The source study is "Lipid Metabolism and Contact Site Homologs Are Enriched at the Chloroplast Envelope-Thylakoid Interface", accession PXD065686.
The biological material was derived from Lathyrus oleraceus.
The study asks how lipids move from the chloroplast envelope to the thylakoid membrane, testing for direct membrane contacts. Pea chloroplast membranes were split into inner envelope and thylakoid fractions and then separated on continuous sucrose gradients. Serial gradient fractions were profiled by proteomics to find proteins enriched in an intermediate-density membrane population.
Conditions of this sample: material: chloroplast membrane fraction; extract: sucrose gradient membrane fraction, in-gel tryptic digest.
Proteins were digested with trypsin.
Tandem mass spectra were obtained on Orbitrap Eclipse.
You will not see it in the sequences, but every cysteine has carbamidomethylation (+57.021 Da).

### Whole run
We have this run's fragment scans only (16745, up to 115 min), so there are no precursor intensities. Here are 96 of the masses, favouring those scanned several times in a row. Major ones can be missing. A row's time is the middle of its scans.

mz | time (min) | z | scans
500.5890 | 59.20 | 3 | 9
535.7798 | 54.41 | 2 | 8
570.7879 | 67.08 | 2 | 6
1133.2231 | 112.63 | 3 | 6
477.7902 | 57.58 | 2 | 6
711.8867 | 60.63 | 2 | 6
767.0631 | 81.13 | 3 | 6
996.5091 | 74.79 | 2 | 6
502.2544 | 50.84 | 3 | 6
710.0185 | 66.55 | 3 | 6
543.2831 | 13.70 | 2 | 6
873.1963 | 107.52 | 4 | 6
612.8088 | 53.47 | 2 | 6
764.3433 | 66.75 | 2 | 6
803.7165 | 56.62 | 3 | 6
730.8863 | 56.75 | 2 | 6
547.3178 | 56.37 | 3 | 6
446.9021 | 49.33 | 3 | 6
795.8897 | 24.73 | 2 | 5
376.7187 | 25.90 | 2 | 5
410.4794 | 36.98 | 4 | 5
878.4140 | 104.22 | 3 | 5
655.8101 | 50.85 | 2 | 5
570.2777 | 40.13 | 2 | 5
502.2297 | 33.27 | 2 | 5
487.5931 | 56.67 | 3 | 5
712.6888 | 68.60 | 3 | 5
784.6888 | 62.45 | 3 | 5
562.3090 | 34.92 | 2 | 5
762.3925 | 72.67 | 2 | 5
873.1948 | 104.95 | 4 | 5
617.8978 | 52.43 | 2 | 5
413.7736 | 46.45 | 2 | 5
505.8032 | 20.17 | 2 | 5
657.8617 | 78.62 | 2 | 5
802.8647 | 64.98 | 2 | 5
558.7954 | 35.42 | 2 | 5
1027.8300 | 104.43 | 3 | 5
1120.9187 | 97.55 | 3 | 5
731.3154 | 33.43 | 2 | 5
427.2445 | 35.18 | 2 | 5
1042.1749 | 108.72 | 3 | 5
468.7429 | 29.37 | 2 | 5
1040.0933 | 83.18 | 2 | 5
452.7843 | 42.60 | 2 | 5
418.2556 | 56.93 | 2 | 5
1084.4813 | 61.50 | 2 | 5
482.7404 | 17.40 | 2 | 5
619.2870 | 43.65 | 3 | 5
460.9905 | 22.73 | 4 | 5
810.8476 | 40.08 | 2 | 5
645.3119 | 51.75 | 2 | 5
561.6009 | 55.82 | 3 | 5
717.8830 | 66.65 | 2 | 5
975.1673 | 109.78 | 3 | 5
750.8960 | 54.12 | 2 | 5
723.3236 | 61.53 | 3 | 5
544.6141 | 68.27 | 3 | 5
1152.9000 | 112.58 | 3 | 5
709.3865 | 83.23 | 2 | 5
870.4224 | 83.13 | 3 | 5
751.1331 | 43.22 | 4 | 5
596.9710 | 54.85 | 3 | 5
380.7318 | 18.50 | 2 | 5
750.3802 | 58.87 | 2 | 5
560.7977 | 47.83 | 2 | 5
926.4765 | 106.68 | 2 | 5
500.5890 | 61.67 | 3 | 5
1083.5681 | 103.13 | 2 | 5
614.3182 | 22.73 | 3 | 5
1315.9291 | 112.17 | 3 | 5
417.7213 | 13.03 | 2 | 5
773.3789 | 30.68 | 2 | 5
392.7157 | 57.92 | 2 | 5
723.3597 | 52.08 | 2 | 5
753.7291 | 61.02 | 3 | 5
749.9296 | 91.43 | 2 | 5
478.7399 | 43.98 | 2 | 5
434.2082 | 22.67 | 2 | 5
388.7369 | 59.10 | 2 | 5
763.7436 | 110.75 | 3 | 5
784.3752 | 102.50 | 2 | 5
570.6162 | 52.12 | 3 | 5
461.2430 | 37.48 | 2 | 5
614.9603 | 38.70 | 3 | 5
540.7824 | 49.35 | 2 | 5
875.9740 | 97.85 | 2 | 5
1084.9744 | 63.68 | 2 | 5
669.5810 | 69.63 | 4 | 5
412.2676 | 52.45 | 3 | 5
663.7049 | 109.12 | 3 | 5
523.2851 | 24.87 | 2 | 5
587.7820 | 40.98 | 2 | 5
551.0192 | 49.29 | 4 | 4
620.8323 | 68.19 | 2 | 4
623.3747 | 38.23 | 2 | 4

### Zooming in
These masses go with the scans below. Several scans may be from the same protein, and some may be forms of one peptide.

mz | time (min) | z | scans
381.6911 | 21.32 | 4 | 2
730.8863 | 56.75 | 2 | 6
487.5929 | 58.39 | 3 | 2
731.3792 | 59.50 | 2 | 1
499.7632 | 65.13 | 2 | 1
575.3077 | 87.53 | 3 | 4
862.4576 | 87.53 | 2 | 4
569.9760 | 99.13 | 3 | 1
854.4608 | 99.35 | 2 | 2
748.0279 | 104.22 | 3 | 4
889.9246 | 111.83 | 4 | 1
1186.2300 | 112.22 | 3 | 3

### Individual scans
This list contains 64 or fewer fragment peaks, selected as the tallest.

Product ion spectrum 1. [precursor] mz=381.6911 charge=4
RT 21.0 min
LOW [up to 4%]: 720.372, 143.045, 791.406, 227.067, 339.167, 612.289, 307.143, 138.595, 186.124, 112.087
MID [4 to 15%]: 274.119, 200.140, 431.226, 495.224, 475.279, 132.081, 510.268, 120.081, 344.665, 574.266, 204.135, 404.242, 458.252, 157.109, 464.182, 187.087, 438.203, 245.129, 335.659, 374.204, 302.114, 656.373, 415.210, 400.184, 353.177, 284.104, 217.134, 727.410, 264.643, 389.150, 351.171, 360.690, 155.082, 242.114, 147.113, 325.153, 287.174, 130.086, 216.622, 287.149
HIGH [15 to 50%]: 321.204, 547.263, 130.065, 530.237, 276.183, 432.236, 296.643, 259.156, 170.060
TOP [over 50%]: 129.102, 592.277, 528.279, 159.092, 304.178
First choice: RFQDWAKPGSM(+15.99)GK
ID confidence: 0.99
Could also be: none found
Labelled peaks:
112.087 imm(R-NH3)
120.081 imm(F)
129.102 y1-H2O
130.086 y1-NH3
147.113 y1
155.082 int. PG
159.092 imm(W)
186.124 y2-H2O
200.140 int. AK
204.135 y2
216.622 b3²⁺
242.114 int. PGS
264.643 y6-CH4SO²⁺
274.119 int. DW-CO
276.183 a2
287.149 b2-NH3
287.174 y3-CH4SO
296.643 y6²⁺
302.114 int. DW
304.178 b2
351.171 y3
360.690 y7²⁺
374.204 y4-CH4SO
389.150 int. PGSM(+15.99)
404.242 a3
415.210 b3-NH3
431.226 y5-CH4SO
432.236 b3
438.203 y4
495.224 y5
528.279 y6-CH4SO
530.237 b4-NH3
547.263 b4
574.266 y6-H2O
592.277 y6
656.373 y7-CH4SO
720.372 y7
727.410 y8-CH4SO
791.406 y8

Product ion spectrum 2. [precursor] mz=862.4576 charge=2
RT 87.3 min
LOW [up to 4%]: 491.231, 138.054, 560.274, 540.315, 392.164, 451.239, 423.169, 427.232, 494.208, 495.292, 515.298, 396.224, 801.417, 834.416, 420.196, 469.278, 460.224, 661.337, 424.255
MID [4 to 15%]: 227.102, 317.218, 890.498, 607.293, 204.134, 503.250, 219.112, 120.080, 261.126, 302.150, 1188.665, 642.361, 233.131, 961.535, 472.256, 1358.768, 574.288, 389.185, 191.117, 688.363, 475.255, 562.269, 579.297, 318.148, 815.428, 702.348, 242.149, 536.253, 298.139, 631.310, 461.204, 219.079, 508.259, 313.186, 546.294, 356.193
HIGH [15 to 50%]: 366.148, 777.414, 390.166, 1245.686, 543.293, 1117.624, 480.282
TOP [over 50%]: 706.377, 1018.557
First choice: FAM(+15.99)LGAVGAIAPEYLGK
ID confidence: 0.99
Could also be: none found
Labelled peaks:
120.080 imm(F)
191.117 a2
204.134 y2
219.079 int. AM(+15.99)
219.112 b2
227.102 int. PE
233.131 int. M(+15.99)L-CO
242.149 int. LGA
261.126 int. M(+15.99)L
298.139 int. APE
302.150 b3-CH4SO
313.186 int. GAIA
317.218 y3
318.148 int. M(+15.99)LG
366.148 b3
389.185 int. AM(+15.99)LG
390.166 int. PEY
461.204 int. APEY
472.256 b5-CH4SO
480.282 y4
503.250 int. PEYL
508.259 a5
536.253 b5
543.293 b6-CH4SO
560.274 int. PEYLG
579.297 a6
607.293 b6
642.361 b7-CH4SO
688.363 y6-H2O
706.377 y6
777.414 y7
834.416 b9
890.498 y8
961.535 y9
1117.624 y11
1188.665 y12
1245.686 y13
1358.768 y14

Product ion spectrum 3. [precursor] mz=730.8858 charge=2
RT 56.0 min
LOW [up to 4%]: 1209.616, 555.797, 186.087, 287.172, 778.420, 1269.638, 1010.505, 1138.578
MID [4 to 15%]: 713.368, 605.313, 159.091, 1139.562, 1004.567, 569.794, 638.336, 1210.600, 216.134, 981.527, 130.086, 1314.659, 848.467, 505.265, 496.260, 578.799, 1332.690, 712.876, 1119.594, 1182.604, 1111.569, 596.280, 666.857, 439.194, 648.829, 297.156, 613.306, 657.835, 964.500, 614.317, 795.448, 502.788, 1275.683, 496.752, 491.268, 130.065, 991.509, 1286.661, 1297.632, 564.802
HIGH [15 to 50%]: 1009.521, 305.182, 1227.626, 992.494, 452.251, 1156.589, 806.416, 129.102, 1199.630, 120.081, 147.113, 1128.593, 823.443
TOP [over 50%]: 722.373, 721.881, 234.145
First choice: QGGVDRPLWFASK
ID confidence: 0.99
Could also be: none found
Labelled peaks:
120.081 imm(F)
129.102 y1-H2O
130.086 y1-NH3
147.113 y1
159.091 imm(W)
186.087 b2
216.134 y2-H2O
234.145 y2
287.172 y3-H2O
305.182 y3
439.194 b5-H2O
452.251 y4
496.260 b9-H2O²⁺
496.752 b9-NH3²⁺
502.788 y8²⁺
505.265 b9²⁺
569.794 b10-H2O²⁺
578.799 b10²⁺
596.280 b6-NH3
605.313 b11-H2O²⁺
613.306 b6
614.317 b11²⁺
638.336 y5
648.829 b12-H2O²⁺
657.835 b12²⁺
666.857 y12²⁺
721.881 p-H2O²⁺
722.373 p-NH3²⁺
795.448 a8
806.416 b8-NH3
823.443 b8
848.467 y7
981.527 a9
991.509 b9-H2O
992.494 b9-NH3
1004.567 y8
1009.521 b9
1119.594 y9
1128.593 a10
1138.578 b10-H2O
1139.562 b10-NH3
1156.589 b10
1199.630 a11
1209.616 b11-H2O
1210.600 b11-NH3
1227.626 b11
1275.683 y11
1286.661 a12
1297.632 b12-NH3
1314.659 b12

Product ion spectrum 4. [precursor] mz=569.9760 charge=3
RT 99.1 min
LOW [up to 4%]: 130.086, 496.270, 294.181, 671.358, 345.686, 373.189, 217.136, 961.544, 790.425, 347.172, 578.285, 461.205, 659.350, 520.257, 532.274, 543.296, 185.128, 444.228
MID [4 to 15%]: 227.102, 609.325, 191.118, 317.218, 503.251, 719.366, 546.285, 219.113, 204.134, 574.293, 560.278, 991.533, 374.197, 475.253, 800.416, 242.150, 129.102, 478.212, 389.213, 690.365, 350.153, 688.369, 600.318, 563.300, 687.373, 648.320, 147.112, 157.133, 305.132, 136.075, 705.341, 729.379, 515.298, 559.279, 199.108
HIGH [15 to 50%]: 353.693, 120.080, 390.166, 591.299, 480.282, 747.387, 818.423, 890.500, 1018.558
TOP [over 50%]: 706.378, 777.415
Relative to scan 2, this peptide measures about 15.99 Da lighter. Shared peaks include that scan's b2, y2, y3, y4, y6, y7, y8 and y9. Moved by the same mass: that scan's b3 to 350.153, b5 to 520.257, b6 to 591.299, b9 to 818.423.
First choice: FAMLGAVGAIAPEYLGK
ID confidence: 0.99
Could also be: none found
Labelled peaks:
120.080 imm(F)
129.102 y1-H2O
130.086 y1-NH3
136.075 imm(Y)
147.112 y1
157.133 int. AI-CO
185.128 int. AI
191.118 a2
199.108 int. PE-CO
204.134 y2
219.113 b2
227.102 int. PE
242.150 int. LGA
317.218 y3
350.153 b3
353.693 y6²⁺
373.189 int. AMLG
389.213 y7²⁺
390.166 int. PEY
461.205 int. APEY
480.282 y4
503.251 int. PEYL
520.257 b5
563.300 a6
591.299 b6
609.325 y5
688.369 y6-H2O
690.365 b7
706.378 y6
729.379 b8-H2O
747.387 b8
777.415 y7
790.425 a9
800.416 b9-H2O
818.423 b9
890.500 y8
961.544 y9
1018.558 y10

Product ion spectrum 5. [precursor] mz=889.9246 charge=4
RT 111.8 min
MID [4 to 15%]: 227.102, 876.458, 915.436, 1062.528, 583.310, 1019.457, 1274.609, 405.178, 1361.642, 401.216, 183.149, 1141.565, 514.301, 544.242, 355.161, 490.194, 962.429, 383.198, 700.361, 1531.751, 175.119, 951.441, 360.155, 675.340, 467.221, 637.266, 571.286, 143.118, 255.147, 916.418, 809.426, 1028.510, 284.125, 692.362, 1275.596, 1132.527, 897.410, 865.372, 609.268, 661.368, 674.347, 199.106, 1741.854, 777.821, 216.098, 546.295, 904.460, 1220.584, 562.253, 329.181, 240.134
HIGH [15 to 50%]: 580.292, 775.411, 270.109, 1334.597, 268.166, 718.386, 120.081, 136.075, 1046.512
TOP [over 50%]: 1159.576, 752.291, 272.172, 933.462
First choice: QSLSYLDGSLPGDYGFDPLGLSDPEGTGGFIEPR
ID confidence: 0.99
Could also be: none found
Labelled peaks:
120.081 imm(F)
136.075 imm(Y)
175.119 y1
199.106 int. PE-CO
216.098 b2
227.102 int. PE
255.147 y2-NH3
268.166 int. LPG
270.109 int. PGD
272.172 y2
284.125 int. PEG
329.181 b3
360.155 int. FDP
383.198 y3-H2O
401.216 y3
490.194 int. PGDYG
514.301 y4
562.253 b5-NH3
571.286 y11-H2O²⁺
580.292 y11²⁺
583.310 int. PLGLSD
637.266 int. PGDYGF
661.368 y5
674.347 b6-H2O
675.340 b6-NH3
692.362 b6
718.386 y6
775.411 y7
876.458 y8
951.441 b9
1046.512 b10-H2O
1062.528 y10
1141.565 y11-H2O
1159.576 y11
1274.609 y12
1361.642 y13
1531.751 y15
1741.854 y17

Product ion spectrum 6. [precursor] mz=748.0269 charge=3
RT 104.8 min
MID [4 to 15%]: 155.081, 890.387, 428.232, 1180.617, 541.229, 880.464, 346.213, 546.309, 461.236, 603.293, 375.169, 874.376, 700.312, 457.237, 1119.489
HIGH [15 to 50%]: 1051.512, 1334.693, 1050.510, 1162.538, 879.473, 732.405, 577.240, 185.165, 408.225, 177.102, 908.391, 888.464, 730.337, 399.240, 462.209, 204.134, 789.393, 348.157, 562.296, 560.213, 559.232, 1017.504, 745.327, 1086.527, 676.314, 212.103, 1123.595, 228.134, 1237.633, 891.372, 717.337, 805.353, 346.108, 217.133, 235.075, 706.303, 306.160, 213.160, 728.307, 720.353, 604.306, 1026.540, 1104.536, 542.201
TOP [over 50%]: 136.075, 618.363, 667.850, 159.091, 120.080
First choice: GFGGSGNPAYPGGPFFNPLGFGK
ID confidence: 0.99
Could also be: none found
Labelled peaks:
120.080 imm(F)
136.075 imm(Y)
155.081 int. PG
177.102 a2
204.134 y2
212.103 int. NP
375.169 int. YPGG
408.225 y4
559.232 b7-H2O
560.213 b7-NH3
562.296 y10²⁺
577.240 b7
603.293 int. PFFNP
618.363 y6
667.850 y13²⁺
717.337 a9
728.307 b9-NH3
732.405 y7
745.327 b9
879.473 y8
890.387 b10-H2O
891.372 b10-NH3
908.391 b10
1026.540 y9
1119.489 b13
1123.595 y10
1180.617 y11
1237.633 y12
1334.693 y13

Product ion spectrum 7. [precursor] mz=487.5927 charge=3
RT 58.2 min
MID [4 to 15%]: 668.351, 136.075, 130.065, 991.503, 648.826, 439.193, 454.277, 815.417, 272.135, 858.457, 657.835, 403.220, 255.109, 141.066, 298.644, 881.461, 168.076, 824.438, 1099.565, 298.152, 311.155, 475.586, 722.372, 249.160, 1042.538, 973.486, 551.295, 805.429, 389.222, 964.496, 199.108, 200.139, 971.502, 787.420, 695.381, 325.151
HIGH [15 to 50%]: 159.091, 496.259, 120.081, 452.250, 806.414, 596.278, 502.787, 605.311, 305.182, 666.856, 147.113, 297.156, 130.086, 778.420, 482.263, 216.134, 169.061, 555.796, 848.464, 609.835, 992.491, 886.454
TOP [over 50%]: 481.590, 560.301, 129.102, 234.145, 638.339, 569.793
Same neutral mass as scan 3, in a different charge state, but 2 min later. The peaks in common include scan 3's b12²⁺, y1, y2, y3, y4, y7, y8²⁺ and y12²⁺.
First choice: QGGVDRPLWFASK
ID confidence: 0.99
Could also be: none found
Labelled peaks:
120.081 imm(F)
129.102 y1-H2O
130.086 y1-NH3
147.113 y1
159.091 imm(W)
168.076 b2-H2O
169.061 b2-NH3
216.134 y2-H2O
234.145 y2
272.135 int. DR
298.152 b6-H2O²⁺
298.644 b6-NH3²⁺
305.182 y3
311.155 y5-NH3²⁺
325.151 b4-NH3
403.220 b8-H2O²⁺
439.193 b5-H2O
452.250 y4
481.590 p-H2O³⁺
496.259 b9-H2O²⁺
502.787 y8²⁺
551.295 y9-H2O²⁺
560.301 y9²⁺
569.793 b10-H2O²⁺
596.278 b6-NH3
605.311 b11-H2O²⁺
609.835 y10²⁺
648.826 b12-H2O²⁺
657.835 b12²⁺
666.856 y12²⁺
805.429 b8-H2O
806.414 b8-NH3
848.464 y7
991.503 b9-H2O
992.491 b9-NH3

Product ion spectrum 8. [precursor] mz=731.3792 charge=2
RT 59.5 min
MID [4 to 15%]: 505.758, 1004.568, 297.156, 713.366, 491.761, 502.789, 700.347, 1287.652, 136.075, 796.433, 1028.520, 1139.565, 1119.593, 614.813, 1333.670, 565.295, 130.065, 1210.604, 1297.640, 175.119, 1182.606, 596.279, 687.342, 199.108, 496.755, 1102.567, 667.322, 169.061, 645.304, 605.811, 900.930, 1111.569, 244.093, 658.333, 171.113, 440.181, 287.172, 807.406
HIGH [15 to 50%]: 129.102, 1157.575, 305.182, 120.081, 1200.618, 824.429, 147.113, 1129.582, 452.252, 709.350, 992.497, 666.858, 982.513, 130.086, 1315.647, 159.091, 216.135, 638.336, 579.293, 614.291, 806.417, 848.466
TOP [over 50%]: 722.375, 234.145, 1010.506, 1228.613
Against scan 3, this peptide measures about 0.99 Da heavier. Recurring here: that scan's y3, y4, y5, y7, y8, y8²⁺, y9 and y12²⁺. Shifted by that mass, divided by the ion's charge: that scan's b6 to 614.291, b8 to 824.429, b9 to 1010.506, b9²⁺ to 505.758, b10 to 1157.575.
First choice: Q(+0.98)GGVDRPLWFASK
ID confidence: 0.99
Could also be: none found
Labelled peaks:
120.081 imm(F)
129.102 y1-H2O
130.086 y1-NH3
147.113 y1
159.091 imm(W)
169.061 b2-H2O
216.135 y2-H2O
234.145 y2
244.093 b3
287.172 y3-H2O
305.182 y3
440.181 b5-H2O
452.252 y4
496.755 b9-H2O²⁺
502.789 y8²⁺
505.758 b9²⁺
579.293 b10²⁺
596.279 b6-H2O
605.811 b11-H2O²⁺
614.291 b6
614.813 b11²⁺
638.336 y5
658.333 b12²⁺
666.858 y12²⁺
722.375 p-H2O²⁺
796.433 a8
806.417 b8-H2O
807.406 b8-NH3
824.429 b8
848.466 y7
982.513 a9
992.497 b9-H2O
1004.568 y8
1010.506 b9
1102.567 y9-NH3
1119.593 y9
1129.582 a10
1139.565 b10-H2O
1157.575 b10
1200.618 a11
1210.604 b11-H2O
1228.613 b11
1287.652 a12
1297.640 b12-H2O
1315.647 b12

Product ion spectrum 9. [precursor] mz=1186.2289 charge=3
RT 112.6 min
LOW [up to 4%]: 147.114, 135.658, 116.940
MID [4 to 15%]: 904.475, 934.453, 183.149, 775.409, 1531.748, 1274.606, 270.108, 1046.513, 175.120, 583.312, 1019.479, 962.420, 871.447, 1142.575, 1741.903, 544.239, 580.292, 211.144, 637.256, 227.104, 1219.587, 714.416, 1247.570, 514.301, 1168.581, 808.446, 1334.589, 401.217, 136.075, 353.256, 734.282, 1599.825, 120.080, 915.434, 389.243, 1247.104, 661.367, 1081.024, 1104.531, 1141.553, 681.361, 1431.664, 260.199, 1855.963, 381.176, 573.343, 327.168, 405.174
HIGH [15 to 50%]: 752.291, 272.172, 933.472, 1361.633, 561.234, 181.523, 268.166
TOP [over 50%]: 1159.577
The same neutral mass as scan 5, in a different charge state. The peaks in common include that scan's y4, y5, y7, y11, y11²⁺, y12, y13 and y15.
First choice: QSLSYLDGSLPGDYGFDPLGLSDPEGTGGFIEPR
ID confidence: 0.90
Could also be: none found
Labelled peaks:
120.080 imm(F)
136.075 imm(Y)
175.120 y1
183.149 int. LP-CO
211.144 int. LP
227.104 int. PE
268.166 int. LPG
270.108 int. PGD
272.172 y2
401.217 y3
514.301 y4
580.292 y11²⁺
583.312 int. PLGLSD
661.367 y5
775.409 y7
871.447 y17²⁺
933.472 y9
1046.513 b10-H2O
1141.553 y11-H2O
1159.577 y11
1247.104 y24²⁺
1274.606 y12
1361.633 y13
1531.748 y15
1741.903 y17

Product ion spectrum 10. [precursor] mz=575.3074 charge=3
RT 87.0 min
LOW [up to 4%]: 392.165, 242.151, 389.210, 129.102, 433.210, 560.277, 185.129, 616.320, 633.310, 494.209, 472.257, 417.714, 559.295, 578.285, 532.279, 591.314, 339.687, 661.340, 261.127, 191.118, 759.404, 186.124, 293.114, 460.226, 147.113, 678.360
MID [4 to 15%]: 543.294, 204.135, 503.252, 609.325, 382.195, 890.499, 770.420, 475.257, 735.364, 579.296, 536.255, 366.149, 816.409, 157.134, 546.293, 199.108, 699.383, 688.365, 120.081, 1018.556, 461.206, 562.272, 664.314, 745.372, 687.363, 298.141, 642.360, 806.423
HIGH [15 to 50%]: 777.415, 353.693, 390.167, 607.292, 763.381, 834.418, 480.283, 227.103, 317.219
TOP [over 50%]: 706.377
Same neutral mass as scan 2, in a different charge state and at about the same time. Shared peaks include that scan's b6, b9, y2, y3, y4, y6, y7 and y8.
First choice: FAM(+15.99)LGAVGAIAPEYLGK
ID confidence: 0.99
Could also be: none found
Labelled peaks:
120.081 imm(F)
129.102 y1-H2O
147.113 y1
157.134 int. AI-CO
185.129 int. AI
186.124 y2-H2O
191.118 a2
199.108 int. PE-CO
204.135 y2
227.103 int. PE
242.151 int. LGA
261.127 int. M(+15.99)L
293.114 int. EY
298.141 int. APE
317.219 y3
353.693 y6²⁺
366.149 b3
389.210 y7²⁺
390.167 int. PEY
461.206 int. APEY
472.257 b5-CH4SO
480.283 y4
503.252 int. PEYL
536.255 b5
543.294 b6-CH4SO
579.296 a6
591.314 y5-H2O
607.292 b6
609.325 y5
642.360 b7-CH4SO
688.365 y6-H2O
699.383 b8-CH4SO
706.377 y6
745.372 b8-H2O
759.404 y7-H2O
763.381 b8
770.420 b9-CH4SO
777.415 y7
806.423 a9
816.409 b9-H2O
834.418 b9
890.499 y8

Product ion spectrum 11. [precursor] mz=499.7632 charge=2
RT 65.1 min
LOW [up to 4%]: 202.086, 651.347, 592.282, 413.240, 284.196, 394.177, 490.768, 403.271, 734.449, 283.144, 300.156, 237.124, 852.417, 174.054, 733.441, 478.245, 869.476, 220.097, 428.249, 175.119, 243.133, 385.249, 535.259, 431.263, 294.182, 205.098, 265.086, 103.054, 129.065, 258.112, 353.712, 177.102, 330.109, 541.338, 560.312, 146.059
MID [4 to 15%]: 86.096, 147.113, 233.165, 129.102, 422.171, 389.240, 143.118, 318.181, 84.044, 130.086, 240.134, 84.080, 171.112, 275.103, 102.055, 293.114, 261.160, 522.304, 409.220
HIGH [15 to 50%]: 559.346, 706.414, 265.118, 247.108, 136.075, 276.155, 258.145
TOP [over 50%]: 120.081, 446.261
First choice: Q(+0.98)YFLGLEK
ID confidence: 0.99
Could also be: none found
Labelled peaks:
84.044 imm(E-H2O)
84.080 imm(K-NH3)
86.096 imm(L/I)
102.055 a1
120.081 imm(F)
129.102 y1-H2O
130.086 y1-NH3
136.075 imm(Y)
143.118 int. LG-CO
147.113 y1
171.112 int. LG
233.165 int. FL-CO
243.133 int. LE
258.145 y2-H2O
261.160 int. FL
265.118 a2
275.103 b2-H2O
276.155 y2
284.196 int. LGL
293.114 b2
300.156 int. GLE
318.181 int. FLG
353.712 y6²⁺
389.240 y3
413.240 int. LGLE
422.171 b3-H2O
428.249 y4-H2O
431.263 int. FLGL
446.261 y4
535.259 b4-H2O
541.338 y5-H2O
559.346 y5
592.282 b5-H2O
706.414 y6
852.417 b7
869.476 y7

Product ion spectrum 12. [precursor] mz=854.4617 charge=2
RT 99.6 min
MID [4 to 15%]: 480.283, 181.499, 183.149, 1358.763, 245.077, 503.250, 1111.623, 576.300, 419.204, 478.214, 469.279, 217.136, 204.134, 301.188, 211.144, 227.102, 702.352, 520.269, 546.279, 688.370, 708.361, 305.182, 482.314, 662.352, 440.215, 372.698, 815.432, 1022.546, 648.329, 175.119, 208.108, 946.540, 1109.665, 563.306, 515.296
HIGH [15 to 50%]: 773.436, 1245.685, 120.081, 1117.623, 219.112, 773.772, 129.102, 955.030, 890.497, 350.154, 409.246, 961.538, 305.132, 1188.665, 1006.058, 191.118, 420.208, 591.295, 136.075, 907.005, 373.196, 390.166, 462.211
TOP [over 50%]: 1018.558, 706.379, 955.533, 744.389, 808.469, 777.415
The same neutral mass as scan 4, in a different charge state and at about the same time. The peaks in common include that scan's b6, y2, y4, y6, y7, y8, y9 and y10.
First choice: FAMLGAVGAIAPEYLGK
ID confidence: 0.99
Could also be: none found
Labelled peaks:
120.081 imm(F)
129.102 y1-H2O
136.075 imm(Y)
191.118 a2
204.134 y2
219.112 b2
227.102 int. PE
350.154 b3
390.166 int. PEY
480.283 y4
503.250 int. PEYL
591.295 b6
688.370 y6-H2O
706.379 y6
777.415 y7
890.497 y8
961.538 y9
1018.558 y10
1117.623 y11
1188.665 y12
1245.685 y13
1358.763 y14

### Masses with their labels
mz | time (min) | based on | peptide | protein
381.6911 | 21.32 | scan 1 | RFQDWAKPGSM(+15.99)GK | lhca3
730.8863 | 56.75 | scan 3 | QGGVDRPLWFASK | lhca3
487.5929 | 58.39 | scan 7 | QGGVDRPLWFASK | lhca3
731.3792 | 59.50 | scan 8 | Q(+0.98)GGVDRPLWFASK | lhca3
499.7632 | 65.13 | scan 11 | Q(+0.98)YFLGLEK | lhca3
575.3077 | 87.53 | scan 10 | FAM(+15.99)LGAVGAIAPEYLGK | lhca3
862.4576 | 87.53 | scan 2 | FAM(+15.99)LGAVGAIAPEYLGK | lhca3
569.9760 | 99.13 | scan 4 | FAMLGAVGAIAPEYLGK | lhca3
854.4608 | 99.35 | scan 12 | FAMLGAVGAIAPEYLGK | lhca3
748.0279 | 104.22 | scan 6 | GFGGSGNPAYPGGPFFNPLGFGK | lhca3
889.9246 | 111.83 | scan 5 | QSLSYLDGSLPGDYGFDPLGLSDPEGTGGFIEPR | lhca3
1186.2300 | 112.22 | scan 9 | QSLSYLDGSLPGDYGFDPLGLSDPEGTGGFIEPR | lhca3

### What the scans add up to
- Scans 1, 2, 3, 4, 5, 6, 7, 8, 9, 10, 11 and 12: 6 peptides of Chlorophyll a-b binding protein 3, chloroplastic (lhca3, Q32904). These scans cover residues 50-96, 108-124 and 172-215 of its 275 residues.